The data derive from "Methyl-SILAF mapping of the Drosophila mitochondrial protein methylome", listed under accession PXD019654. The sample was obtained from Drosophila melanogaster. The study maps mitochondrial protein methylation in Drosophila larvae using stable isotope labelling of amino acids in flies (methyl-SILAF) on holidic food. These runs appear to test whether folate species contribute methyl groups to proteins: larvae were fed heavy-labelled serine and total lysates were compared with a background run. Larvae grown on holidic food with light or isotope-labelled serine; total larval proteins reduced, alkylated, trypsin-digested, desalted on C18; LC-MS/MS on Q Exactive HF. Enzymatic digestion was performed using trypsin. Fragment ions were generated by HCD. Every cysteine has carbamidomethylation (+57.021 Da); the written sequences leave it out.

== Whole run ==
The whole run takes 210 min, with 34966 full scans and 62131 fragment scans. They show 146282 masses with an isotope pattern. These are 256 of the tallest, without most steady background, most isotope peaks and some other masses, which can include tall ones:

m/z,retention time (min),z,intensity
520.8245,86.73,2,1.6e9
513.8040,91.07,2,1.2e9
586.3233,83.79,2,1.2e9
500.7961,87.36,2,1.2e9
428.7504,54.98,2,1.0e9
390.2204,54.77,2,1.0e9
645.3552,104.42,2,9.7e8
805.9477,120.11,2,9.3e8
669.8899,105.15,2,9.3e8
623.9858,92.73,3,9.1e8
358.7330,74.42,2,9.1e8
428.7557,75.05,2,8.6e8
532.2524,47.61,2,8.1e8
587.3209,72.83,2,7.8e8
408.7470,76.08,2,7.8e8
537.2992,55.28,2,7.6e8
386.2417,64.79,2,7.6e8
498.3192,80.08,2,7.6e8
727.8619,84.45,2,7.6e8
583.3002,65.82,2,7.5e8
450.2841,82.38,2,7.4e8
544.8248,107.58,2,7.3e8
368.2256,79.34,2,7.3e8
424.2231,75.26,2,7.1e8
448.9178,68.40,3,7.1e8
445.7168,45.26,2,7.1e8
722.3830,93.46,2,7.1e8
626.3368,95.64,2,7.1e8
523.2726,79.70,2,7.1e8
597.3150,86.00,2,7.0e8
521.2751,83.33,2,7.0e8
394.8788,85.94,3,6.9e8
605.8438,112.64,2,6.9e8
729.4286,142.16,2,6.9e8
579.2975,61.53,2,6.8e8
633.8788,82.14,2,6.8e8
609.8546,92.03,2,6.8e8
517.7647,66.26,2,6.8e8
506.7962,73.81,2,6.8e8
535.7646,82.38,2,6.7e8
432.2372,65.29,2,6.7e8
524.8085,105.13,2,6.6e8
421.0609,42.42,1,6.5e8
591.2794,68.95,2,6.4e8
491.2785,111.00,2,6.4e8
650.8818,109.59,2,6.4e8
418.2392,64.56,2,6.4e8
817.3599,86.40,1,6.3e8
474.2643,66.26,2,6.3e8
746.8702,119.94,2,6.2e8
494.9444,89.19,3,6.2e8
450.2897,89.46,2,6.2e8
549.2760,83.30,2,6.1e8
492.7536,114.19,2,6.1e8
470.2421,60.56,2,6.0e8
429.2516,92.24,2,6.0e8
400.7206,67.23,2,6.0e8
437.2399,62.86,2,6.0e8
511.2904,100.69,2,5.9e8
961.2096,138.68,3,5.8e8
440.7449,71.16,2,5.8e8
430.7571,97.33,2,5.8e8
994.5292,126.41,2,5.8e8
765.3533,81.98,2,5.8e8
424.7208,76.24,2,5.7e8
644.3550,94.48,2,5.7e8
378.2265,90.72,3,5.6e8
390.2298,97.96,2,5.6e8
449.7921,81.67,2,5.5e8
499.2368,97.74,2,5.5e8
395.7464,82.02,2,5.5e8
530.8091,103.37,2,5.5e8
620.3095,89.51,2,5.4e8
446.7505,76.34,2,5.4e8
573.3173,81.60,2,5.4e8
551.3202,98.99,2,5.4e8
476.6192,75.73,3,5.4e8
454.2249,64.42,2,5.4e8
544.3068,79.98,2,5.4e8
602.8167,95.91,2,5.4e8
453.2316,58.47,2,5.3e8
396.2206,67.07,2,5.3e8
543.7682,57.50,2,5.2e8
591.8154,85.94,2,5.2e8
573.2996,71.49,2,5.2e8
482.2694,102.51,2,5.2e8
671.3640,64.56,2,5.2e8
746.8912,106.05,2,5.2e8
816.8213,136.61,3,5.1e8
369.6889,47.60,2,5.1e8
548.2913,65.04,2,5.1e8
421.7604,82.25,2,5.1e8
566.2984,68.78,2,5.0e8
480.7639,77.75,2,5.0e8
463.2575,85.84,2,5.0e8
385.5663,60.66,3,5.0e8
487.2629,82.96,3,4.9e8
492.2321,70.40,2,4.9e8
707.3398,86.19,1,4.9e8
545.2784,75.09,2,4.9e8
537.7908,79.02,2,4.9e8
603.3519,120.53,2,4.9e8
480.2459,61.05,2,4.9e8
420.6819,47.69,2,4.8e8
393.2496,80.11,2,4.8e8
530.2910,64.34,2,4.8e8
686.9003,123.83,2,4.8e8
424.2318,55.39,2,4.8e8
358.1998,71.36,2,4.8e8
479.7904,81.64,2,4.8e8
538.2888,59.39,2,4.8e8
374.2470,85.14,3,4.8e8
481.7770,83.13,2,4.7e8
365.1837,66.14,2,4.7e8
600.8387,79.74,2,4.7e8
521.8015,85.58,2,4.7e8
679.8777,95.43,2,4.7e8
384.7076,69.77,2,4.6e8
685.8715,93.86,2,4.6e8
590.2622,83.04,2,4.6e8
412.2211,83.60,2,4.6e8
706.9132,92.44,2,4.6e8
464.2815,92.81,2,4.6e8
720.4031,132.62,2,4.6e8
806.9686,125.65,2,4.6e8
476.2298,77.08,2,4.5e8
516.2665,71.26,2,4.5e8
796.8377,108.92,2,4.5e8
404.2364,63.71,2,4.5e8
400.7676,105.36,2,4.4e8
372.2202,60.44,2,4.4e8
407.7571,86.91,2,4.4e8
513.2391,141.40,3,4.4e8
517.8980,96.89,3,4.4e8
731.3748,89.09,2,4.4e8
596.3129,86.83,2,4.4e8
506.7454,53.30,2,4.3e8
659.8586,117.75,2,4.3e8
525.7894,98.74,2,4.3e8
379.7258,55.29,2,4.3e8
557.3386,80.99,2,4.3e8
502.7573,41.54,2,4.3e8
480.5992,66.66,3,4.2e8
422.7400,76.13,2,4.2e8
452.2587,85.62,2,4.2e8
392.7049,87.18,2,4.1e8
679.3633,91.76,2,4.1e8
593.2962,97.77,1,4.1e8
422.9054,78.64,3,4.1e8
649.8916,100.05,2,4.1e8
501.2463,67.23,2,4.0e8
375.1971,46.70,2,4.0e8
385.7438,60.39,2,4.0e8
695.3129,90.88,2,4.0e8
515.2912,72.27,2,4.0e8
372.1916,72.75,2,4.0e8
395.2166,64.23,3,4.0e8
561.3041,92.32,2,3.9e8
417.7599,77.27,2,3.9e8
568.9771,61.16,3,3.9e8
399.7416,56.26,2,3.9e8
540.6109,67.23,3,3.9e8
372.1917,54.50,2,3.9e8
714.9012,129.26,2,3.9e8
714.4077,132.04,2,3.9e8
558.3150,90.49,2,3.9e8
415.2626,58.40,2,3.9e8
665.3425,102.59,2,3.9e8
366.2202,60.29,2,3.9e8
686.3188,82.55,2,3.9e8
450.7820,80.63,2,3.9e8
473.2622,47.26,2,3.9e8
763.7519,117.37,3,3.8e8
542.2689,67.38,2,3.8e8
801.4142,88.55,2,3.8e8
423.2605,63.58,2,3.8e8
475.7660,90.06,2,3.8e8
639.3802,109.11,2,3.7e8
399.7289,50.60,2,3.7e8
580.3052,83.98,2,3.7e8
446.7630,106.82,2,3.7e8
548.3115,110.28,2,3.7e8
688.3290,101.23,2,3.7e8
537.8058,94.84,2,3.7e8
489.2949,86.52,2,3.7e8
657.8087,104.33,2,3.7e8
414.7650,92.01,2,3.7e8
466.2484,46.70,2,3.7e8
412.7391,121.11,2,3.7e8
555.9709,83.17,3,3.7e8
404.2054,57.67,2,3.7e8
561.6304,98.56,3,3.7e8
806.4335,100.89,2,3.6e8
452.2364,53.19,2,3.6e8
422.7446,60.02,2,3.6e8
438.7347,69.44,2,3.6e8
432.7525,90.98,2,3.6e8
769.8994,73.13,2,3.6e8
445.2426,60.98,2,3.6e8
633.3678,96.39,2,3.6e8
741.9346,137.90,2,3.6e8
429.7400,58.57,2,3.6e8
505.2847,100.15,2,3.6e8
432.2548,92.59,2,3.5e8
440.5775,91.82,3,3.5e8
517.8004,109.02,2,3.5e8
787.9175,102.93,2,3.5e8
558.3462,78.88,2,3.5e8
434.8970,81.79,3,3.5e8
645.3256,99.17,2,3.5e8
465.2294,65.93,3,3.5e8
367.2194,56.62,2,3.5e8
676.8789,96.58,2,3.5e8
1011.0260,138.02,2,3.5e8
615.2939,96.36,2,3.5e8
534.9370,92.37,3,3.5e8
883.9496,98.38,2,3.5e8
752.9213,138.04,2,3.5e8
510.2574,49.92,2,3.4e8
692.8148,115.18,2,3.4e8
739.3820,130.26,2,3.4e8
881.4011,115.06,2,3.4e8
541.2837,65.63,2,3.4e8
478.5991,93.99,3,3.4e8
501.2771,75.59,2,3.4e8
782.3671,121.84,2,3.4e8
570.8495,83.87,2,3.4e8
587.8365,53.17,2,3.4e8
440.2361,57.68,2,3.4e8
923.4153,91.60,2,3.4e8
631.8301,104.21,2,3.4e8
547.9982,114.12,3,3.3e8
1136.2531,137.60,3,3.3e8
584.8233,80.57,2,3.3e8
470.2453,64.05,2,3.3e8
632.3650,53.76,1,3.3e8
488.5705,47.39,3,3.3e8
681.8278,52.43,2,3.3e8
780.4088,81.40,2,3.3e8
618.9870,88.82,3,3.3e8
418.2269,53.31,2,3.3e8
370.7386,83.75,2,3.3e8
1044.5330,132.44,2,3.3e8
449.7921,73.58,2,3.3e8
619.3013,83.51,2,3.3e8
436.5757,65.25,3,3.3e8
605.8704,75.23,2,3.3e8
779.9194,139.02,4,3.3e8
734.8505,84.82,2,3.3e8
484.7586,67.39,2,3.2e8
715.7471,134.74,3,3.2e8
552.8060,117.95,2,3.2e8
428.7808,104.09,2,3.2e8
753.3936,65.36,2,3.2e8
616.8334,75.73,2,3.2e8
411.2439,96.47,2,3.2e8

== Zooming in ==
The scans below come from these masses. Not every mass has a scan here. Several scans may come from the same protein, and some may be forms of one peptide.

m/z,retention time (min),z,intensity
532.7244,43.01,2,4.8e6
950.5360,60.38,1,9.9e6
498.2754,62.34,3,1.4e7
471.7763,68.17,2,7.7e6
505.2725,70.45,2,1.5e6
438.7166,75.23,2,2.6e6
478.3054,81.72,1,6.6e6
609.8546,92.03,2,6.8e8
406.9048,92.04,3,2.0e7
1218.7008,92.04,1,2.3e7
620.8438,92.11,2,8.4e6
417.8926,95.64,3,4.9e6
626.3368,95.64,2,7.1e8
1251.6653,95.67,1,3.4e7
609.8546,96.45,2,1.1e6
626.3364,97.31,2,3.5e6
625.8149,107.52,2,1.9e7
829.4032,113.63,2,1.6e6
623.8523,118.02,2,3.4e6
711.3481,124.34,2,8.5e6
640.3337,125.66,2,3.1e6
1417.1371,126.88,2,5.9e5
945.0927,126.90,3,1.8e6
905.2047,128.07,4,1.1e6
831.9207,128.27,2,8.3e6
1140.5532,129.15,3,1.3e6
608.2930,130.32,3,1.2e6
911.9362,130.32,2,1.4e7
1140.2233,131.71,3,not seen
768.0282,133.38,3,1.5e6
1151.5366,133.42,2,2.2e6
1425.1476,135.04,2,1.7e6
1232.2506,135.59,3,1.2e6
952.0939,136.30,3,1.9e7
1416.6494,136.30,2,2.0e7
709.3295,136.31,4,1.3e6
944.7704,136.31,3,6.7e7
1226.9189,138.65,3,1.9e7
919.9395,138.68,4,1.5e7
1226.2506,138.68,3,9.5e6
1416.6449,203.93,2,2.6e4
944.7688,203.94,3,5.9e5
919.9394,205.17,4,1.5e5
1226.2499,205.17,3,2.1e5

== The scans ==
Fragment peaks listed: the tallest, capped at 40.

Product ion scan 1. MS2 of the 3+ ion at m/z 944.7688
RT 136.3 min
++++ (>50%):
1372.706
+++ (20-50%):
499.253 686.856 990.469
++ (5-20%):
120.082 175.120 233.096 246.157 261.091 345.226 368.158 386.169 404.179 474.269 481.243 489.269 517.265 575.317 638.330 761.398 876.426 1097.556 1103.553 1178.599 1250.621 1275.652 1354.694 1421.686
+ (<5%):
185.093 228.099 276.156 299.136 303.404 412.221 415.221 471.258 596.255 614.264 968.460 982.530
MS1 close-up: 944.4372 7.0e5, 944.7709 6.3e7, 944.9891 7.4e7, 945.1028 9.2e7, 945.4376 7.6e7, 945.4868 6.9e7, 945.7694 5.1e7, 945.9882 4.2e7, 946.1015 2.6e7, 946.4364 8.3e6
Call: EMVGNTYSQCIQGNFLNDWTEVAR - secure, 99%
Source protein: Probable enoyl-CoA hydratase, mitochondrial (Echs1, Q7JR58)
Interpreted peaks:
120.08: immonium F
175.12: y1+
233.10: a2+
246.16: y2+
261.09: b2+
345.23: y3+
474.27: y4+
575.32: y5+
614.26: b6-H2O+
761.40: y6+
876.43: y7+
990.47: y8+
1103.55: y9+
1250.62: y10+
1421.69: y12+

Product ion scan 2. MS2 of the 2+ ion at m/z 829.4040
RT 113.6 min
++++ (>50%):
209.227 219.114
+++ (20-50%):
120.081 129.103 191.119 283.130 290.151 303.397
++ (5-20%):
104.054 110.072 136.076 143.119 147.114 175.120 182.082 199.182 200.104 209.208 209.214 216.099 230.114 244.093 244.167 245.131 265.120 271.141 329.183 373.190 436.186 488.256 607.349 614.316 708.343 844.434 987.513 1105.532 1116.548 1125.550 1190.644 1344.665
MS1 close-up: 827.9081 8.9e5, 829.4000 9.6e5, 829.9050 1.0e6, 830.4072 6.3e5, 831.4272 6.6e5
Call: AFAAGADIKEMVGNTY - favoured, 80%
Source protein: Probable enoyl-CoA hydratase, mitochondrial (Echs1, Q7JR58), if the peptide is right
Interpreted peaks:
104.05: immonium M
120.08: immonium F
136.08: immonium Y
182.08: y1+
191.12: a2+
200.10: internal-AAG
219.11: b2+
244.09: internal-GAD
265.12: y2-H2O+
271.14: internal-VGN
283.13: y2+
290.15: b3+
436.19: y4-H2O+
488.26: internal-KEMV
1105.53: b11+

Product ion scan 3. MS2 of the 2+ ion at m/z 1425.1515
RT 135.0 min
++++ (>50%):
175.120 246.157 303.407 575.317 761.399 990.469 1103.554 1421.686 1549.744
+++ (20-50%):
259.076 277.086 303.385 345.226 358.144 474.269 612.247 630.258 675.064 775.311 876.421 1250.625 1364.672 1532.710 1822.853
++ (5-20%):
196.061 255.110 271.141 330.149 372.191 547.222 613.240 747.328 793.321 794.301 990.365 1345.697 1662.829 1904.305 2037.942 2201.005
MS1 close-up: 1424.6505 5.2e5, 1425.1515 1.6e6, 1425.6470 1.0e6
Call: EM(ox)VGNTYSQCIQGNFLNDWTEVAR as its M+1 isotope - secure, 99%
Source protein: Probable enoyl-CoA hydratase, mitochondrial (Echs1, Q7JR58)
Interpreted peaks:
175.12: y1+
246.16: y2+
259.08: b2-H2O+
271.14: internal-VGN
277.09: b2+
345.23: y3+
358.14: b3-H2O+
372.19: internal-VGNT
474.27: y4+
547.22: b5+
575.32: y5+
630.26: b6-H2O+
761.40: y6+
793.32: b7-H2O+
794.30: b7-NH3+
876.42: y7+
990.47: y8+
1103.55: y9+
1250.63: y10+
1364.67: y11+
1421.69: y12+
1532.71: y13-NH3+
1549.74: y13+
1662.83: y14+
1822.85: y15+
2037.94: y17+
2201.01: y18+

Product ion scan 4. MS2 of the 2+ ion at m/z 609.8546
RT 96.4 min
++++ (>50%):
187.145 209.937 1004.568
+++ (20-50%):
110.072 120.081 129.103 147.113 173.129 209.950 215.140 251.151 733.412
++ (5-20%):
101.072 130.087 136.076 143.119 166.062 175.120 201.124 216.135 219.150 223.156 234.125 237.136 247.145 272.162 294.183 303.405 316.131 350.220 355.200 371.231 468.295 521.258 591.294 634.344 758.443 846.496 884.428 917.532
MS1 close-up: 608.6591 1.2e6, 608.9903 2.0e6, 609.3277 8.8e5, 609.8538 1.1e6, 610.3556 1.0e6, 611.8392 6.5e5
Call: TISAIVLTGSEK - secure, 99%
Source protein: Probable enoyl-CoA hydratase, mitochondrial (Echs1, Q7JR58)
Interpreted peaks:
129.10: y1-H2O+
130.09: y1-NH3+
147.11: y1+
187.15: a2+
215.14: b2+
272.16: internal-ISA
355.20: b4-H2O+
371.23: internal-SAIV
521.26: y5+
634.34: y6+
733.41: y7+
846.50: y8+
917.53: y9+
1004.57: y10+

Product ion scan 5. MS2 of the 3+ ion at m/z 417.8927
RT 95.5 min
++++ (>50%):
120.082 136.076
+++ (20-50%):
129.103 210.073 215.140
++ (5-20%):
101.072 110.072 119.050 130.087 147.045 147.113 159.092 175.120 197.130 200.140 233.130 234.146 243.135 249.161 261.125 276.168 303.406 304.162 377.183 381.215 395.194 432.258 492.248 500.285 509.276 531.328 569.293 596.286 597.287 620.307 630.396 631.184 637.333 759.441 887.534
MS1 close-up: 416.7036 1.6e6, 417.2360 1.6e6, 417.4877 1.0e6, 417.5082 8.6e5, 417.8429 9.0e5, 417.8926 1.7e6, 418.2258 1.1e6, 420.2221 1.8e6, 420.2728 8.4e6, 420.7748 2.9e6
Call: ELSTALQQFSK - secure, 99%
Source protein: Probable enoyl-CoA hydratase, mitochondrial (Echs1, Q7JR58)
Interpreted peaks:
101.07: immonium Q
120.08: immonium F
129.10: y1-H2O+
130.09: y1-NH3+
147.11: y1+
215.14: a2+
234.15: y2+
243.14: b2+
381.22: y3+
492.25: y4-NH3+
509.28: y4+
620.31: y5-NH3+
637.33: y5+
Probable second peptide in the scan: YLEPYLKEVVKER, 4+, precursor 417.24. Ions: y1+ 175.12, y2+ 304.16, y3+ 432.26, y4+ 531.33, y5+ 630.40, y6+ 759.44, y7+ 887.53

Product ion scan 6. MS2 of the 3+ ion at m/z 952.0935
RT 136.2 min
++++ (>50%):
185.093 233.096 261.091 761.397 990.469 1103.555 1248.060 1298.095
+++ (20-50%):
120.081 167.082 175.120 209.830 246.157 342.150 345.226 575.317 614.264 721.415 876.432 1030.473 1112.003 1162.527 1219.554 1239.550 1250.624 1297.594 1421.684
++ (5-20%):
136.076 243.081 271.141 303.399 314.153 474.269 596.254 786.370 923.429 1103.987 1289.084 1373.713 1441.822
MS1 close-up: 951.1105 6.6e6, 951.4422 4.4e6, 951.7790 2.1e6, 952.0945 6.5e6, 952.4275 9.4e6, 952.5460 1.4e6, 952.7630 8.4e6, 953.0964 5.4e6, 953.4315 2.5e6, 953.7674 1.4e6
Call: not identified

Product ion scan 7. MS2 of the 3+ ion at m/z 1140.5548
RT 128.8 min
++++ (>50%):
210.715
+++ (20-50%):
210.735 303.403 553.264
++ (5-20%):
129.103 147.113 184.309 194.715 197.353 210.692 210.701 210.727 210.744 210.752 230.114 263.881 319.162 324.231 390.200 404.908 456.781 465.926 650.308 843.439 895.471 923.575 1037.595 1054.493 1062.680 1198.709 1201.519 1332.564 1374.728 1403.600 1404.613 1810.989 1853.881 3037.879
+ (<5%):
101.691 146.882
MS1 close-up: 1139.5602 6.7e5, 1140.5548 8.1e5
Call: TQKPIIAAVN(deam)GYALGGGCELAMM(ox)CDIIYAGDK as its M+2 isotope - probable, 85%
Source protein: Probable enoyl-CoA hydratase, mitochondrial (Echs1, Q7JR58)
Interpreted peaks:
129.10: y1-H2O+
147.11: y1+
230.11: b2+
319.16: y3+
324.23: internal-PII
390.20: y4+
553.26: y5+
1037.60: b10+
1054.49: y9+
1201.52: y10+
1332.56: y11+
1403.60: y12+
1404.61: y12+ M+1

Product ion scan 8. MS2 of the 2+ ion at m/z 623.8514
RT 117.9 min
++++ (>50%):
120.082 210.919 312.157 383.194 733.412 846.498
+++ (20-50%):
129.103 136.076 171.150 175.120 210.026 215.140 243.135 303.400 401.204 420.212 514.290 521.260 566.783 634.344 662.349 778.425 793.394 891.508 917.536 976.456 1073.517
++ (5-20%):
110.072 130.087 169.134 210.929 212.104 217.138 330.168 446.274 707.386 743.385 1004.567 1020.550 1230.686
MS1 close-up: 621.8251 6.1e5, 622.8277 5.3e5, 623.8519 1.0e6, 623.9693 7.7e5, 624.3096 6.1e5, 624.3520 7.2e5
Compared with scan 4, this peptide measures about 27.99 Da heavier. Recurring here: scan 4's y5+, y6+, y7+, y8+, y9+ and y10+. Shifted by that mass: that scan's b2+ to 243.14.
Call: (fo)-TISAIVLTGSEK - probable, 90%
Source protein: Probable enoyl-CoA hydratase, mitochondrial (Echs1, Q7JR58)
Interpreted peaks:
129.10: y1-H2O+
130.09: y1-NH3+
215.14: a2+
243.14: b2+
312.16: b3-H2O+
330.17: b3+
383.19: b4-H2O+
401.20: b4+
420.21: y4+
514.29: b5+
521.26: y5+
634.34: y6+
733.41: y7+
846.50: y8+
917.54: y9+
1004.57: y10+

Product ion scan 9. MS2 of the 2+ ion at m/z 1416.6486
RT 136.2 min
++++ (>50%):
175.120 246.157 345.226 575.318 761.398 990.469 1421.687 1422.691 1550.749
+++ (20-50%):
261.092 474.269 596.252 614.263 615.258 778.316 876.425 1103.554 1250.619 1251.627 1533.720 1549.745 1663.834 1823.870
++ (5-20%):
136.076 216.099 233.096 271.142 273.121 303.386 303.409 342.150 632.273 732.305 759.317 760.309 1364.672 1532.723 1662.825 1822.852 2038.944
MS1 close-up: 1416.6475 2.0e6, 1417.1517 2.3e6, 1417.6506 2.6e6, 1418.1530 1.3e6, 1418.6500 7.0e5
The same neutral mass as scan 1, at another charge and at about the same time. The peaks in common include scan 1's y4+, y5+, y6+, y7+, y8+, y9+, y10+ and y12+.
Call: EMVGNTYSQCIQGNFLNDWTEVAR - secure, 99%
Source protein: Probable enoyl-CoA hydratase, mitochondrial (Echs1, Q7JR58)
Interpreted peaks:
136.08: immonium Y
175.12: y1+
216.10: internal-NT
233.10: a2+
246.16: y2+
261.09: b2+
271.14: internal-VGN
273.12: internal-GNT
342.15: b3-H2O+
345.23: y3+
474.27: y4+
575.32: y5+
614.26: b6-H2O+
632.27: b6+
761.40: y6+
778.32: b7-NH3+
876.43: y7+
990.47: y8+
1103.55: y9+
1250.62: y10+
1251.63: y10+ M+1
1364.67: y11+
1421.69: y12+
1422.69: y12+ M+1
1532.72: y13-NH3+
1533.72: y13-NH3+ M+1
1549.75: y13+
1550.75: y13+ M+1
1662.83: y14+
1663.83: y14+ M+1
1822.85: y15+

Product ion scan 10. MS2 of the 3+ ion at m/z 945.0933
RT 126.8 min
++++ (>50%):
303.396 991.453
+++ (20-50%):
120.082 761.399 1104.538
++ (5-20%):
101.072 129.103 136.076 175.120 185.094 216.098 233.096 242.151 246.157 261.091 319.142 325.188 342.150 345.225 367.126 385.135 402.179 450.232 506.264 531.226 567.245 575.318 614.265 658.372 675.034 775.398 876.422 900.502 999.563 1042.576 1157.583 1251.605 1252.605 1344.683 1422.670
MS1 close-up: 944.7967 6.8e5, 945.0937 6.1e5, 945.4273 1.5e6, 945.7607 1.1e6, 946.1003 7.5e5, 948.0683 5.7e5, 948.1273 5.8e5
Against scan 1, the neutral mass is about 0.97 Da heavier. The peaks in common include that scan's b2+, y1+, y2+, y3+, y5+, y6+ and y7+. Shifted by that mass: scan 1's y8+ to 991.45, y9+ to 1104.54, y10+ to 1251.61, y12+ to 1422.67.
Call: EMVGNTYSQCIQGNFLN(deam)DWTEVAR - secure, 99%
Source protein: Probable enoyl-CoA hydratase, mitochondrial (Echs1, Q7JR58)
Interpreted peaks:
101.07: immonium Q
120.08: immonium F
136.08: immonium Y
175.12: y1+
216.10: internal-NT
233.10: a2+
242.15: internal-IQ
246.16: y2+
261.09: b2+
319.14: internal-GNF
342.15: b3-H2O+
345.23: y3+
402.18: internal-QCI
531.23: b5+
575.32: y5+
614.27: b6-H2O+
761.40: y6+
876.42: y7+
991.45: y8+
1104.54: y9+
1251.61: y10+
1252.61: y10+ M+1
1422.67: y12+

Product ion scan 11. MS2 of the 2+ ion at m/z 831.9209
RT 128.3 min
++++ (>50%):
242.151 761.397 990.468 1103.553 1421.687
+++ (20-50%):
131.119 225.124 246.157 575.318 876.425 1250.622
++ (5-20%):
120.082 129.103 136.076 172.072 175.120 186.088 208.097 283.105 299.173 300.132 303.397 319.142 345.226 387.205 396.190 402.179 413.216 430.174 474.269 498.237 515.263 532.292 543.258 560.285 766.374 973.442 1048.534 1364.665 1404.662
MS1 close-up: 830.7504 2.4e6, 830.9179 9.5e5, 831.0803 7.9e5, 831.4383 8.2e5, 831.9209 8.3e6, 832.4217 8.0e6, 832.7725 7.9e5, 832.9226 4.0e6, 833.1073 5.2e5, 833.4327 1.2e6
Compared with scan 9, this peptide measures about 1169.46 Da lighter. Recurring here: that scan's y5+, y6+, y7+, y8+, y9+, y10+, y11+ and y12+.
Call: IQGNFLNDWTEVAR - secure, 99%
Source protein: Probable enoyl-CoA hydratase, mitochondrial (Echs1, Q7JR58)
Interpreted peaks:
120.08: immonium F
172.07: internal-GN
175.12: y1+
186.09: internal-QG
225.12: b2-NH3+
242.15: b2+
246.16: y2+
299.17: b3+
300.13: internal-QGN
319.14: internal-GNF
345.23: y3+
396.19: b4-NH3+
413.22: b4+
474.27: y4+
532.29: a5+
543.26: b5-NH3+
560.29: b5+
575.32: y5+
761.40: y6+
766.37: y13-H2O++
876.43: y7+
973.44: y8-NH3+
990.47: y8+
1103.55: y9+
1250.62: y10+
1364.67: y11+
1404.66: y12-NH3+
1421.69: y12+

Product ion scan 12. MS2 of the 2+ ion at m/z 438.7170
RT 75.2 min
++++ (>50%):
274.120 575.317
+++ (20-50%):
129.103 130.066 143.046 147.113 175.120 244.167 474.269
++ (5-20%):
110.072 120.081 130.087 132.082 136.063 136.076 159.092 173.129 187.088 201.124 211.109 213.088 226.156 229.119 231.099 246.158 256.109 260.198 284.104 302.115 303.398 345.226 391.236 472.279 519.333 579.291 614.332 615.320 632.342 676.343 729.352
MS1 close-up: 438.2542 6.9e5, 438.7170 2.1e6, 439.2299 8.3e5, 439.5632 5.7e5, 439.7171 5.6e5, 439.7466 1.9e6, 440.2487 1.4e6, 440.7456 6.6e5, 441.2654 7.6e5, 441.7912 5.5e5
Against scan 11, this peptide measures about 786.41 Da lighter. The peaks in common include scan 11's y1+, y2+, y3+, y4+ and y5+.
Call: DWTEVAR - secure, 99%
Source protein: Probable enoyl-CoA hydratase, mitochondrial (Echs1, Q7JR58)
Interpreted peaks:
159.09: immonium W
175.12: y1+
246.16: y2+
274.12: a2+
284.10: b2-H2O+
302.12: b2+
345.23: y3+
474.27: y4+
575.32: y5+

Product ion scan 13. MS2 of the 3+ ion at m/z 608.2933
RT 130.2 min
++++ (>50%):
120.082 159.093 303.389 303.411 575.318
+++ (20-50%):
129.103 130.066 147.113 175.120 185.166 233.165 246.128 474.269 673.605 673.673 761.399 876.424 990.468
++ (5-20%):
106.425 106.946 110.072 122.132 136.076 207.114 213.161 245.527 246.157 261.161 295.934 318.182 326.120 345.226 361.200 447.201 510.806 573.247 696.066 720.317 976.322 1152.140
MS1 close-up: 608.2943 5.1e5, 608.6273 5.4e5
Compared with scan 11, this peptide measures about 160.03 Da heavier. Shared peaks include that scan's y1+, y2+, y3+, y4+, y5+, y6+, y7+ and y8+. Moved by the same mass: that scan's b4+ to 573.25 (b5+ here), b5+ to 720.32 (b6+ here).
Call: CIQGNFLNDWTEVAR - secure, 99%
Source protein: Probable enoyl-CoA hydratase, mitochondrial (Echs1, Q7JR58)
Interpreted peaks:
120.08: immonium F
159.09: immonium W
175.12: y1+
233.17: internal-FL-CO
246.13: a2+
246.16: y2+
261.16: internal-FL
345.23: y3+
447.20: internal-QGNF
474.27: y4+
573.25: b5+
575.32: y5+
720.32: b6+
761.40: y6+
876.42: y7+
990.47: y8+

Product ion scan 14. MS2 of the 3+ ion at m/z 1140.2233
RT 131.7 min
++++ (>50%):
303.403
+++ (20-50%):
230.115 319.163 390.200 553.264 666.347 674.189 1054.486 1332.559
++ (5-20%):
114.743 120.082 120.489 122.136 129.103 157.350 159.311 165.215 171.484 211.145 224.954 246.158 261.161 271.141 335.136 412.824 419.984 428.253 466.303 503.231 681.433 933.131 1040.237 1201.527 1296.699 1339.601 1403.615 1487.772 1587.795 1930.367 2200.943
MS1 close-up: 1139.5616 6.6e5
Call: TQKPIIAAVNGYALGGGCELAMM(ox)CDIIYAGDK as its M+2 isotope - uncertain, 60% / TQKPIIAAVN(deam)GYALGGGCELAMM(ox)CDIIYAGDK as its M+1 isotope - outside chance, 30%
Source protein: Probable enoyl-CoA hydratase, mitochondrial (Echs1, Q7JR58)
Interpreted peaks (first sequence):
129.10: y1-H2O+
230.12: b2+
271.14: internal-VNG
319.16: y3+
335.14: internal-NGY
390.20: y4+
466.30: internal-PIIAA
553.26: y5+
666.35: y6+
681.43: b6+
1054.49: y9+
1201.53: y10+
1332.56: y11+
1339.60: y12-CH4SO+
1403.62: y12+

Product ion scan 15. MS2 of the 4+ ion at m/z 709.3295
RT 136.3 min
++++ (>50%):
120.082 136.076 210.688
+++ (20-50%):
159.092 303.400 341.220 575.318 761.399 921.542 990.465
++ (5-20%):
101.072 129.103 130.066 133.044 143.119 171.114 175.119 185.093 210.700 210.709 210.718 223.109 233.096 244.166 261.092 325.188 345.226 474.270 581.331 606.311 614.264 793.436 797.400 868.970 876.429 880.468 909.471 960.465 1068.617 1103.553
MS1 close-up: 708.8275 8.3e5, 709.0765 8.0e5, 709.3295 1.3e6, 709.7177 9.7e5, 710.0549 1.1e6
Call: EMVGNTYSQCIQGNFLNDWTEVAR as its M+2 isotope - probable, 90%
Source protein: Probable enoyl-CoA hydratase, mitochondrial (Echs1, Q7JR58)
Interpreted peaks:
101.07: immonium Q
120.08: immonium F
133.04: immonium C(cam)
136.08: immonium Y
143.12: internal-VA-CO
159.09: immonium W
171.11: internal-VA
175.12: y1+
233.10: a2+
261.09: b2+
345.23: y3+
474.27: y4+
575.32: y5+
614.26: b6-H2O+
761.40: y6+
876.43: y7+
990.47: y8+
1103.55: y9+

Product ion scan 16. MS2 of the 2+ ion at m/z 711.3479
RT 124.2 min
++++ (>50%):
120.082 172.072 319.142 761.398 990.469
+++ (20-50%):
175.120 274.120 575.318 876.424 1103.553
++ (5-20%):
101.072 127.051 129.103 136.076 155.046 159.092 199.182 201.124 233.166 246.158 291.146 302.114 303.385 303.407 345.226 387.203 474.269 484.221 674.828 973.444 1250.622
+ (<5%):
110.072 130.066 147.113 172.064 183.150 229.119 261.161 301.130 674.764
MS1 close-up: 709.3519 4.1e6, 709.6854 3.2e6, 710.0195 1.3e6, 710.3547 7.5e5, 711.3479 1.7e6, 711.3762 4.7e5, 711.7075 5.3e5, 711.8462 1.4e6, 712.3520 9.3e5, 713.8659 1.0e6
Compared with scan 11, the neutral mass is about 241.15 Da lighter. The peaks in common include that scan's y3+, y4+, y5+, y6+, y7+, y8+, y9+ and y10+. Shifted by that mass: scan 11's b4+ to 172.07 (b2+ here), b5+ to 319.14 (b3+ here).
Call: GNFLNDWTEVAR - secure, 99%
Source protein: Probable enoyl-CoA hydratase, mitochondrial (Echs1, Q7JR58)
Interpreted peaks:
120.08: immonium F
155.05: b2-NH3+
159.09: immonium W
172.07: b2+
175.12: y1+
201.12: internal-EV-CO
229.12: internal-EV
233.17: internal-FL-CO
246.16: y2+
261.16: internal-FL
291.15: a3+
301.13: b3-H2O+
302.11: b3-NH3+
319.14: b3+
345.23: y3+
474.27: y4+
575.32: y5+
761.40: y6+
876.42: y7+
973.44: y8-NH3+
990.47: y8+
1103.55: y9+
1250.62: y10+

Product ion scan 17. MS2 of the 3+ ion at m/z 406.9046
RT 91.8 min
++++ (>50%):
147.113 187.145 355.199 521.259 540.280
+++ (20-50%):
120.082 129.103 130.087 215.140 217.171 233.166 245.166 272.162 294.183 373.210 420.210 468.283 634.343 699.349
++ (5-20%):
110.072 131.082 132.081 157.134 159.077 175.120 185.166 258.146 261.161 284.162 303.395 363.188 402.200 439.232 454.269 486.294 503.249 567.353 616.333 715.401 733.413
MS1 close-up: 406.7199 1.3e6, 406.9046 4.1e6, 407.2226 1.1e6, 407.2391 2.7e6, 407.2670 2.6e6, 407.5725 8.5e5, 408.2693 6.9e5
The same neutral mass as scan 4, at another charge, but 5 min earlier. Shared peaks include that scan's b2+, y1+, y5+, y6+ and y7+.
Call: TISAIVLTGSEK - secure, 99%
Source protein: Probable enoyl-CoA hydratase, mitochondrial (Echs1, Q7JR58)
Interpreted peaks:
129.10: y1-H2O+
130.09: y1-NH3+
131.08: internal-SA-CO
147.11: y1+
159.08: internal-SA
187.15: a2+
215.14: b2+
258.15: y2-H2O+
272.16: internal-ISA
284.16: b3-H2O+
355.20: b4-H2O+
363.19: y3+
373.21: b4+
402.20: y4-H2O+
420.21: y4+
468.28: b5-H2O+
486.29: b5+
503.25: y5-H2O+
521.26: y5+
567.35: b6-H2O+
616.33: y6-H2O+
634.34: y6+
715.40: y7-H2O+
733.41: y7+

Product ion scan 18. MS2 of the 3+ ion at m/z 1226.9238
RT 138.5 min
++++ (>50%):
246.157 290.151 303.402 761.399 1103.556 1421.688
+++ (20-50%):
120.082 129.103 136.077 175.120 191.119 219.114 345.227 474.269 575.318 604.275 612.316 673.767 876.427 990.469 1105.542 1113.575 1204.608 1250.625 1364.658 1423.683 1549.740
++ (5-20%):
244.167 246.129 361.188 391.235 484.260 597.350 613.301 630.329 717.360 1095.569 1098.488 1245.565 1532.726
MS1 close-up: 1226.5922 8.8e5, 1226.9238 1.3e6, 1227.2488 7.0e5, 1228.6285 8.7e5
Call: AFAAGADIKEMVGNTYSQCIQGNFLNDWTEVAR as its M+2 isotope - probable, 95%
Source protein: Probable enoyl-CoA hydratase, mitochondrial (Echs1, Q7JR58)
Interpreted peaks:
120.08: immonium F
136.08: immonium Y
175.12: y1+
191.12: a2+
219.11: b2+
246.16: y2+
290.15: b3+
345.23: y3+
361.19: b4+
474.27: y4+
575.32: y5+
604.28: b7+
717.36: b8+
761.40: y6+
876.43: y7+
990.47: y8+
1103.56: y9+
1105.54: b11+
1204.61: b12+
1250.63: y10+
1364.66: y11+
1421.69: y12+
1532.73: y13-NH3+
1549.74: y13+

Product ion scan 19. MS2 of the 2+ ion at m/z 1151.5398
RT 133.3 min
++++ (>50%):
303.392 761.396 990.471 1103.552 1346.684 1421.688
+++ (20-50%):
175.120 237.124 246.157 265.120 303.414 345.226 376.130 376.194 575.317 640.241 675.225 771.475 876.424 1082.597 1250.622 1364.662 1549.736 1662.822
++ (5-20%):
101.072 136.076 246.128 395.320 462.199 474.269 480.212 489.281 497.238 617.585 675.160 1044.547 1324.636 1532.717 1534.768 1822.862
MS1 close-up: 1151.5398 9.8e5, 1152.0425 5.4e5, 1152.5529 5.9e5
Relative to scan 13, this peptide measures about 479.21 Da heavier. Recurring here: that scan's y1+, y2+, y3+, y4+, y5+, y6+, y7+ and y8+.
Call: TYSQCIQGNFLNDWTEVAR - secure, 99%
Source protein: Probable enoyl-CoA hydratase, mitochondrial (Echs1, Q7JR58)
Interpreted peaks:
101.07: immonium Q
136.08: immonium Y
175.12: y1+
237.12: a2+
246.16: y2+
265.12: b2+
345.23: y3+
376.13: internal-SQC
462.20: b4-H2O+
474.27: y4+
480.21: b4+
575.32: y5+
640.24: b5+
761.40: y6+
876.42: y7+
990.47: y8+
1103.55: y9+
1250.62: y10+
1364.66: y11+
1421.69: y12+
1532.72: y13-NH3+
1549.74: y13+
1662.82: y14+
1822.86: y15+

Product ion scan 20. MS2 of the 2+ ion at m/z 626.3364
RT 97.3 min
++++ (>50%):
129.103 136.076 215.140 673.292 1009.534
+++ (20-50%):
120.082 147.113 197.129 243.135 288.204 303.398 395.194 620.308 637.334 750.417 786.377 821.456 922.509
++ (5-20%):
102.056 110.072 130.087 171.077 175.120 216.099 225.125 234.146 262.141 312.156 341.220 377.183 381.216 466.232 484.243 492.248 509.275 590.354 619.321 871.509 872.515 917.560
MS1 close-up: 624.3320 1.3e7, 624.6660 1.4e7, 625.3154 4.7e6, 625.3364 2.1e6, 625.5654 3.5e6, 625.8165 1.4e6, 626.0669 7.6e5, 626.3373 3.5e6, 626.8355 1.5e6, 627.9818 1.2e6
Same neutral mass as scan 5, in a different charge state, but 2 min later. The peaks in common include that scan's b2+, y1+, y2+, y3+, y4+ and y5+.
Call: ELSTALQQFSK - secure, 99%
Source protein: Probable enoyl-CoA hydratase, mitochondrial (Echs1, Q7JR58)
Interpreted peaks:
102.06: a1+
120.08: immonium F
129.10: y1-H2O+
130.09: y1-NH3+
147.11: y1+
215.14: a2+
225.13: b2-H2O+
234.15: y2+
243.14: b2+
312.16: b3-H2O+
381.22: y3+
484.24: b5-H2O+
492.25: y4-NH3+
509.28: y4+
619.32: y5-H2O+
620.31: y5-NH3+
637.33: y5+
750.42: y6+
821.46: y7+
922.51: y8+
1009.53: y9+

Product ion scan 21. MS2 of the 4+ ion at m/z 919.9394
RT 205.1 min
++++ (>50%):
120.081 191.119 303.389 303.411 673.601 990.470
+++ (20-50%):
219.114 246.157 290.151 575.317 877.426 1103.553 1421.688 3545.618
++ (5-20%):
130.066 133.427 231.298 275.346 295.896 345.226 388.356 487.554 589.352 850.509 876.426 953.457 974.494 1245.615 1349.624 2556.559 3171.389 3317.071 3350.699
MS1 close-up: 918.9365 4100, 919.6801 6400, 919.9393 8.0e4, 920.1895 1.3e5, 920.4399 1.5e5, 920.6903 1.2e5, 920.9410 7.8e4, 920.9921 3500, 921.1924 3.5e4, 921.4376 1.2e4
Relative to scan 1, the neutral mass is about 844.44 Da heavier. The peaks in common include that scan's y2+, y3+, y5+, y7+, y8+, y9+ and y12+.
Call: AFAAGADIKEMVGNTYSQCIQGNFLNDWTEVAR - probable, 90%
Source protein: Probable enoyl-CoA hydratase, mitochondrial (Echs1, Q7JR58)
Interpreted peaks:
120.08: immonium F
191.12: a2+
219.11: b2+
246.16: y2+
290.15: b3+
345.23: y3+
575.32: y5+
876.43: y7+
974.49: b10+
990.47: y8+
1103.55: y9+
1421.69: y12+

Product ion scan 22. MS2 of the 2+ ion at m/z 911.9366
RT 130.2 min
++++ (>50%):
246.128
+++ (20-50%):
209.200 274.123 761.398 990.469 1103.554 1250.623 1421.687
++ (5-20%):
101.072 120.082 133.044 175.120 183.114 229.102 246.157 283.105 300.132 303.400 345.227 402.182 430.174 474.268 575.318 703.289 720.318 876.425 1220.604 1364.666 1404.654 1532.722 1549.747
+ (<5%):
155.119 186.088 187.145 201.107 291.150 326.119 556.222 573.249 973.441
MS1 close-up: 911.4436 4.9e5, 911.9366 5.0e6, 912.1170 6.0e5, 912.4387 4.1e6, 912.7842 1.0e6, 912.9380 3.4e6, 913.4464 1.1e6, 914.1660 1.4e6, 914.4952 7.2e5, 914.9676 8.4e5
The same neutral mass as scan 13, in a different charge state and at about the same time. Recurring here: that scan's y1+, y2+, y3+, y4+, y5+, y6+, y7+ and y8+.
Call: CIQGNFLNDWTEVAR - secure, 99%
Source protein: Probable enoyl-CoA hydratase, mitochondrial (Echs1, Q7JR58)
Interpreted peaks:
101.07: immonium Q
120.08: immonium F
133.04: a1+
175.12: y1+
186.09: internal-QG
246.13: a2+
246.16: y2+
274.12: b2+
300.13: internal-QGN
345.23: y3+
402.18: b3+
474.27: y4+
556.22: b5-NH3+
573.25: b5+
575.32: y5+
703.29: b6-NH3+
720.32: b6+
761.40: y6+
876.43: y7+
973.44: y8-NH3+
990.47: y8+
1103.55: y9+
1250.62: y10+
1364.67: y11+
1404.65: y12-NH3+
1421.69: y12+
1532.72: y13-NH3+
1549.75: y13+

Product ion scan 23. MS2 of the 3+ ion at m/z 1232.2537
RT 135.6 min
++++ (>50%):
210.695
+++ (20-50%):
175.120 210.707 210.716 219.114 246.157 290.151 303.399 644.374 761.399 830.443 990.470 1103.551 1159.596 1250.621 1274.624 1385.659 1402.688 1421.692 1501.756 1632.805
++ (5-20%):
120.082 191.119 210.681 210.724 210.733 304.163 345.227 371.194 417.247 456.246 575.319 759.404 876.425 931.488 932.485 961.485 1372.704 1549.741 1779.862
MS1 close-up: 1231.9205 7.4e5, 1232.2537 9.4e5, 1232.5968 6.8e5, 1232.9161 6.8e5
Call: AFAAGADIKEM(ox)VGNTYSQCIQGNFLNDWTEVAR as its M+2 isotope - probable, 85%
Source protein: Probable enoyl-CoA hydratase, mitochondrial (Echs1, Q7JR58)
Interpreted peaks:
120.08: immonium F
175.12: y1+
191.12: a2+
219.11: b2+
246.16: y2+
290.15: b3+
345.23: y3+
575.32: y5+
761.40: y6+
876.43: y7+
990.47: y8+
1103.55: y9+
1250.62: y10+
1421.69: y12+
1549.74: y13+

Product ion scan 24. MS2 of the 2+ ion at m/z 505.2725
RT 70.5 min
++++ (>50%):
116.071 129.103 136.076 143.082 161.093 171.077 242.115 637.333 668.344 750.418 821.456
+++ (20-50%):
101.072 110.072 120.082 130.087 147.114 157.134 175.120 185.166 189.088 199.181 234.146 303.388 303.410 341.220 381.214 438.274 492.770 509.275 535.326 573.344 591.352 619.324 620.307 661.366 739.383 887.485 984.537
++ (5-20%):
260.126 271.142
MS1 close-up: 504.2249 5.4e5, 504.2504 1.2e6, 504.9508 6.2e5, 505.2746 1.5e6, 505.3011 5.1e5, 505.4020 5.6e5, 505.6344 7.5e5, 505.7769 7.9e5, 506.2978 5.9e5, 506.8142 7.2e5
Against scan 5, this peptide measures about 242.13 Da lighter. The peaks in common include that scan's y1+, y2+, y3+, y4+ and y5+.
Call: STALQQFSK - secure, 99%
Source protein: Probable enoyl-CoA hydratase, mitochondrial (Echs1, Q7JR58)
Interpreted peaks:
101.07: immonium Q
120.08: immonium F
129.10: y1-H2O+
130.09: y1-NH3+
147.11: y1+
161.09: a2+
171.08: b2-H2O+
189.09: b2+
234.15: y2+
242.12: b3-H2O+
260.13: b3+
381.21: y3+
509.28: y4+
619.32: y5-H2O+
620.31: y5-NH3+
637.33: y5+
750.42: y6+
821.46: y7+

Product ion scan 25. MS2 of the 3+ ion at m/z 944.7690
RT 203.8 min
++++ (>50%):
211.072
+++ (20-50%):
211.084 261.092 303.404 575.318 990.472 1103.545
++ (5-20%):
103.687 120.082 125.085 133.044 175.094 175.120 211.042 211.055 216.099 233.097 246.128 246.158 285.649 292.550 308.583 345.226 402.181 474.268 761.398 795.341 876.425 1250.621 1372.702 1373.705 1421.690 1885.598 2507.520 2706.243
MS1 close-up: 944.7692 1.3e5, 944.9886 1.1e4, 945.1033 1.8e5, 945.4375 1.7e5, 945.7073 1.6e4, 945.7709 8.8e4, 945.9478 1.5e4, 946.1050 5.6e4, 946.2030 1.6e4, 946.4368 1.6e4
The same precursor as scan 1, but 68 min later. The peaks in common include that scan's y4+, y5+, y6+, y7+, y8+, y9+, y10+ and y12+.
Call: EMVGNTYSQCIQGNFLNDWTEVAR - secure, 99%
Source protein: Probable enoyl-CoA hydratase, mitochondrial (Echs1, Q7JR58)
Interpreted peaks:
120.08: immonium F
133.04: immonium C(cam)
175.12: y1+
216.10: internal-NT
233.10: a2+
246.16: y2+
261.09: b2+
345.23: y3+
402.18: internal-QCI
474.27: y4+
575.32: y5+
761.40: y6+
795.34: b7+
876.43: y7+
990.47: y8+
1103.55: y9+
1250.62: y10+
1421.69: y12+

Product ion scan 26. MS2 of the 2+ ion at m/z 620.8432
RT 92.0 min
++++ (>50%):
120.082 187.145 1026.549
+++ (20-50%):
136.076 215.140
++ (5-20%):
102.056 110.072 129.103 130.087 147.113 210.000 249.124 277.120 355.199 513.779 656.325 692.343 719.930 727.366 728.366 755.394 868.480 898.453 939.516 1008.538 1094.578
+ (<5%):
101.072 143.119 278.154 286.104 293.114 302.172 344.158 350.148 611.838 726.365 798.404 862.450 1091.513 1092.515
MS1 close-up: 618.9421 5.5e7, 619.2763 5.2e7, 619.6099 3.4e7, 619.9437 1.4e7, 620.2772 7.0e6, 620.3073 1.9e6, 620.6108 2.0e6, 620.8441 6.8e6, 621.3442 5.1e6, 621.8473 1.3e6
Against scan 4, this peptide measures about 21.98 Da heavier. The peaks in common include that scan's b2+ and y1+. Shifted by that mass: that scan's y6+ to 656.33, y7+ to 755.39, y8+ to 868.48, y9+ to 939.52, y10+ to 1026.55.
Call: TISAIVLTGSEK with a sodium ion in place of a proton (+21.982 Da) (unlocalised) - probable, 90%
Source protein: Probable enoyl-CoA hydratase, mitochondrial (Echs1, Q7JR58)
Interpreted peaks:
129.10: y1-H2O+
130.09: y1-NH3+
147.11: y1+
187.15: a2+
215.14: b2+
302.17: b3+
355.20: b4-H2O+
513.78: y10++
611.84: prec-H2O++
656.33: y6+
755.39: y7+
868.48: y8+
939.52: y9+
1008.54: y10-H2O+
1026.55: y10+
1094.58: b11+

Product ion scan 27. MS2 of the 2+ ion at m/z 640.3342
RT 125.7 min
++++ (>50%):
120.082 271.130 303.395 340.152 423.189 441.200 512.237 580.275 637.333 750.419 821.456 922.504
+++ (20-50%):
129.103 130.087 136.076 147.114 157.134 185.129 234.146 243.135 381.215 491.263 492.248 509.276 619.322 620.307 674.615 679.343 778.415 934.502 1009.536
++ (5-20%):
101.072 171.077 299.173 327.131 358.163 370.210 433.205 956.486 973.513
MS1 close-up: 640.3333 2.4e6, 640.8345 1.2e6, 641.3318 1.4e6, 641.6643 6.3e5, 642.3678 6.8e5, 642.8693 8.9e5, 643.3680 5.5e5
Relative to scan 20, the neutral mass is about 28.00 Da heavier. Shared peaks include that scan's y2+, y3+, y4+, y5+, y6+, y7+, y8+ and y9+. Shifted by that mass: that scan's b2+ to 271.13.
Call: (fo)-ELSTALQQFSK - probable, 90%
Source protein: Probable enoyl-CoA hydratase, mitochondrial (Echs1, Q7JR58)
Interpreted peaks:
101.07: immonium Q
120.08: immonium F
129.10: y1-H2O+
130.09: y1-NH3+
147.11: y1+
157.13: internal-AL-CO
185.13: internal-AL
234.15: y2+
243.14: a2+
271.13: b2+
340.15: b3-H2O+
358.16: b3+
370.21: internal-LQQ
381.22: y3+
441.20: b4-H2O+
491.26: y4-H2O+
492.25: y4-NH3+
509.28: y4+
512.24: b5-H2O+
619.32: y5-H2O+
620.31: y5-NH3+
637.33: y5+
750.42: y6+
821.46: y7+
922.50: y8+
1009.54: y9+

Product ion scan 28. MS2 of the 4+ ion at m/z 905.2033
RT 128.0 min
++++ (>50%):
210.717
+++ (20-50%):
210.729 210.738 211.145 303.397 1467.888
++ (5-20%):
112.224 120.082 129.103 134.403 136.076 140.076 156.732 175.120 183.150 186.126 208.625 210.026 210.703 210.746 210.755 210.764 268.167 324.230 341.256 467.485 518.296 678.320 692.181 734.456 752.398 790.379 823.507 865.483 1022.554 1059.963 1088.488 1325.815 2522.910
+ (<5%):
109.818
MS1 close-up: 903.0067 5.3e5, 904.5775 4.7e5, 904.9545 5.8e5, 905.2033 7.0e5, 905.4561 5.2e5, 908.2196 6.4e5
Call: TQKPIIAAVNGYALGGGCELAMM(ox)CDIIYAGDKAK as its M+2 isotope - outside chance, 25% / TQKPIIAAVNGYALGGGCELAM(ox)MCDIIYAGDKAK as its M+2 isotope - outside chance, 25% / TQKPIIAAVN(deam)GYALGGGCELAM(ox)MCDIIYAGDKAK as its M+1 isotope - outside chance, 5%
Source protein: Probable enoyl-CoA hydratase, mitochondrial (Echs1, Q7JR58), if the peptide is right
Interpreted peaks (first sequence):
129.10: y1-H2O+
136.08: immonium Y
518.30: y5+
734.46: b7-H2O+
752.40: y7+
823.51: b8+
865.48: y8+
1088.49: y20++

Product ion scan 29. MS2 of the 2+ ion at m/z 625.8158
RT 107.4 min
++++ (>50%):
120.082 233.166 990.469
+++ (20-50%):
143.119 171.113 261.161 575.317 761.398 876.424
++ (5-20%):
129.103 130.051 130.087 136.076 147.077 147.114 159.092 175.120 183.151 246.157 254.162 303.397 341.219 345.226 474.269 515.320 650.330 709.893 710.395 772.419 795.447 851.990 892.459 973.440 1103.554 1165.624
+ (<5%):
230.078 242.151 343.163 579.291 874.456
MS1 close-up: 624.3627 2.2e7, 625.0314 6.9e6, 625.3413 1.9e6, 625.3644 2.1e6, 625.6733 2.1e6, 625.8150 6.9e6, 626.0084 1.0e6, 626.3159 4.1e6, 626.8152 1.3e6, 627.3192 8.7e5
Compared with scan 16, this peptide measures about 171.06 Da lighter. Shared peaks include scan 16's y2+, y3+, y4+, y5+, y6+, y7+, y8+ and y9+.
Call: FLNDWTEVAR - secure, 99%
Source protein: Probable enoyl-CoA hydratase, mitochondrial (Echs1, Q7JR58)
Interpreted peaks:
120.08: immonium F
143.12: internal-VA-CO
159.09: immonium W
171.11: internal-VA
175.12: y1+
230.08: internal-ND
233.17: a2+
246.16: y2+
261.16: b2+
343.16: internal-LND
345.23: y3+
474.27: y4+
575.32: y5+
761.40: y6+
876.42: y7+
973.44: y8-NH3+
990.47: y8+
1103.55: y9+

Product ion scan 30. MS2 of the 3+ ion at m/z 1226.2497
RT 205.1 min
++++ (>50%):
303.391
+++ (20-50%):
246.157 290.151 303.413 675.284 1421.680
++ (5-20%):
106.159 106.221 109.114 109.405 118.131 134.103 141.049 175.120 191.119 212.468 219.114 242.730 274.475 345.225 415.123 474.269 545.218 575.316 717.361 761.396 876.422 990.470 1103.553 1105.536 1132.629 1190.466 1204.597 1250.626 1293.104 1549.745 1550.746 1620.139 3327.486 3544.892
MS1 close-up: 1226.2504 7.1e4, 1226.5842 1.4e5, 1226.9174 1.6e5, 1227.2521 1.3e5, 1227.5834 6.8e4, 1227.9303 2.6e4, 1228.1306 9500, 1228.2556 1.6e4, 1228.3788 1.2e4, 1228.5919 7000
Same neutral mass as scan 21, at another charge and at about the same time. Shared peaks include scan 21's b3+, y2+, y3+, y5+, y7+, y8+, y9+ and y12+.
Call: AFAAGADIKEMVGNTYSQCIQGNFLNDWTEVAR - secure, 99%
Source protein: Probable enoyl-CoA hydratase, mitochondrial (Echs1, Q7JR58)
Interpreted peaks:
175.12: y1+
191.12: a2+
219.11: b2+
246.16: y2+
290.15: b3+
345.23: y3+
474.27: y4+
575.32: y5+
717.36: b8+
761.40: y6+
876.42: y7+
990.47: y8+
1103.55: y9+
1105.54: b11+
1204.60: b12+
1250.63: y10+
1421.68: y12+
1549.75: y13+
1550.75: y13+ M+1

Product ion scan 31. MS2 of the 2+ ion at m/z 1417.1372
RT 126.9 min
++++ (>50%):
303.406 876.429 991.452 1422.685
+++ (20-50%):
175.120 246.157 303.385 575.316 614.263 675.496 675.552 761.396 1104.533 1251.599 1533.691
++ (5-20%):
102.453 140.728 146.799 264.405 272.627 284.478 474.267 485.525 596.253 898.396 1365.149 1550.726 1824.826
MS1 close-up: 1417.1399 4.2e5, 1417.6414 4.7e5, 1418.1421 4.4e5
Same neutral mass as scan 10, at another charge and at about the same time. Recurring here: scan 10's y1+, y2+, y5+, y6+, y7+, y8+, y9+ and y10+.
Call: EMVGNTYSQCIQGNFLN(deam)DWTEVAR - probable, 90%
Source protein: Probable enoyl-CoA hydratase, mitochondrial (Echs1, Q7JR58)
Interpreted peaks:
175.12: y1+
246.16: y2+
474.27: y4+
575.32: y5+
614.26: b6-H2O+
761.40: y6+
876.43: y7+
991.45: y8+
1104.53: y9+
1251.60: y10+
1533.69: y13-NH3+
1550.73: y13+
1824.83: b16-H2O+

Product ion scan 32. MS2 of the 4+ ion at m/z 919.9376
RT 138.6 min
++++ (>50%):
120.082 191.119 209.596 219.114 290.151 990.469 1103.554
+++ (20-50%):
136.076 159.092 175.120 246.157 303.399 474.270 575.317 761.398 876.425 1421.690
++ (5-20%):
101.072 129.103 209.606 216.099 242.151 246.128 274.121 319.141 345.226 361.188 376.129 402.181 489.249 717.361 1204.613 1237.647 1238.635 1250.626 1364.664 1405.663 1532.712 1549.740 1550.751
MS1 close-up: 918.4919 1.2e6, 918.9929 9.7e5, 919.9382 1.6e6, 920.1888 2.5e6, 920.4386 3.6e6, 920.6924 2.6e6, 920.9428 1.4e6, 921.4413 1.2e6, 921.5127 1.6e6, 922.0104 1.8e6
Same neutral mass as scan 30, in a different charge state, but 67 min earlier. Recurring here: that scan's y5+, y6+, y7+, y8+, y9+, y10+, y12+ and y13+.
Call: AFAAGADIKEMVGNTYSQCIQGNFLNDWTEVAR - secure, 99%
Source protein: Probable enoyl-CoA hydratase, mitochondrial (Echs1, Q7JR58)
Interpreted peaks:
101.07: immonium Q
120.08: immonium F
136.08: immonium Y
159.09: immonium W
175.12: y1+
191.12: a2+
216.10: internal-NT
219.11: b2+
242.15: internal-IQ
246.13: internal-CI-CO
246.16: y2+
274.12: internal-CI
290.15: b3+
319.14: internal-GNF
345.23: y3+
361.19: b4+
376.13: internal-SQC
402.18: internal-QCI
474.27: y4+
489.25: b6+
575.32: y5+
717.36: b8+
761.40: y6+
876.43: y7+
990.47: y8+
1103.55: y9+
1204.61: b12+
1250.63: y10+
1364.66: y11+
1421.69: y12+
1532.71: y13-NH3+
1549.74: y13+
1550.75: y13+ M+1

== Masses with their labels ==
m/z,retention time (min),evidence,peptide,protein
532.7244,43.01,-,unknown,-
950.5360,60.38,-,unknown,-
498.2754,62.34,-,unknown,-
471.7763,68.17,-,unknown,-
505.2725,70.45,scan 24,STALQQFSK,Echs1
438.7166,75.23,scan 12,DWTEVAR,Echs1
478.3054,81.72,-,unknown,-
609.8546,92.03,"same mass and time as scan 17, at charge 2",TISAIVLTGSEK,Echs1
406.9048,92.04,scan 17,TISAIVLTGSEK,Echs1
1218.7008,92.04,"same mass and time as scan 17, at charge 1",TISAIVLTGSEK,Echs1
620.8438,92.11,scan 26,"TISAIVLTGSEK plus a sodium ion in place of a proton (+21.982 Da), site not determined",Echs1
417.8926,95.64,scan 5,ELSTALQQFSK,Echs1
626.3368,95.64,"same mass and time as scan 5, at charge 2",ELSTALQQFSK,Echs1
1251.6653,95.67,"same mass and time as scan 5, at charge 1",ELSTALQQFSK,Echs1
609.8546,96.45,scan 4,TISAIVLTGSEK,Echs1
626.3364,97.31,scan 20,ELSTALQQFSK,Echs1
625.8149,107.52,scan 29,FLNDWTEVAR,Echs1
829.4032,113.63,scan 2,AFAAGADIKEMVGNTY (uncertain),"Echs1, if the peptide is right"
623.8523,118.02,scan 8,(fo)-TISAIVLTGSEK,Echs1
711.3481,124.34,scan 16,GNFLNDWTEVAR,Echs1
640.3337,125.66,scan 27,(fo)-ELSTALQQFSK,Echs1
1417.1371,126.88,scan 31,EMVGNTYSQCIQGNFLN(deam)DWTEVAR,Echs1
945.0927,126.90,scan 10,EMVGNTYSQCIQGNFLN(deam)DWTEVAR,Echs1
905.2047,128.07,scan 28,TQKPIIAAVNGYALGGGCELAMM(ox)CDIIYAGDKAK as its M+2 isotope (only a guess),"Echs1, if the peptide is right"
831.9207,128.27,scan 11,IQGNFLNDWTEVAR,Echs1
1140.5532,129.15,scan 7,TQKPIIAAVN(deam)GYALGGGCELAMM(ox)CDIIYAGDK as its M+2 isotope,Echs1
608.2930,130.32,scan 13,CIQGNFLNDWTEVAR,Echs1
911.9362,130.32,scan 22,CIQGNFLNDWTEVAR,Echs1
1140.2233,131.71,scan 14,TQKPIIAAVNGYALGGGCELAMM(ox)CDIIYAGDK as its M+2 isotope (uncertain),Echs1
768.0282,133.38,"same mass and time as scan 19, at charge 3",TYSQCIQGNFLNDWTEVAR,Echs1
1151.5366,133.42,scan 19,TYSQCIQGNFLNDWTEVAR,Echs1
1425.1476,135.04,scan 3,EM(ox)VGNTYSQCIQGNFLNDWTEVAR as its M+1 isotope,Echs1
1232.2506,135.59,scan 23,AFAAGADIKEM(ox)VGNTYSQCIQGNFLNDWTEVAR as its M+2 isotope,Echs1
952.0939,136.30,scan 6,unknown,-
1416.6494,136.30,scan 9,EMVGNTYSQCIQGNFLNDWTEVAR,Echs1
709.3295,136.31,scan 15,EMVGNTYSQCIQGNFLNDWTEVAR as its M+2 isotope,Echs1
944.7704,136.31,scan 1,EMVGNTYSQCIQGNFLNDWTEVAR,Echs1
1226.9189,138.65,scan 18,AFAAGADIKEMVGNTYSQCIQGNFLNDWTEVAR as its M+2 isotope,Echs1
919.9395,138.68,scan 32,AFAAGADIKEMVGNTYSQCIQGNFLNDWTEVAR,Echs1
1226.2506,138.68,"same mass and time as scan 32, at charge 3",AFAAGADIKEMVGNTYSQCIQGNFLNDWTEVAR,Echs1
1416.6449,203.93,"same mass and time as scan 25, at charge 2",EMVGNTYSQCIQGNFLNDWTEVAR,Echs1
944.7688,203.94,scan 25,EMVGNTYSQCIQGNFLNDWTEVAR,Echs1
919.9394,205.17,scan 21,AFAAGADIKEMVGNTYSQCIQGNFLNDWTEVAR,Echs1
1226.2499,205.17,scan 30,AFAAGADIKEMVGNTYSQCIQGNFLNDWTEVAR,Echs1

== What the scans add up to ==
- Scans 1, 3, 4, 5, 7, 8, 9, 10, 11, 12, 13, 14, 15, 16, 17, 18, 19, 20, 21, 22, 23, 24, 25, 26, 27, 29, 30, 31 and 32: 12 peptides of Probable enoyl-CoA hydratase, mitochondrial (Echs1, Q7JR58). These scans cover residues 73-83 and 86-162 of its 295 residues. Scans 2 and 28 may belong here too.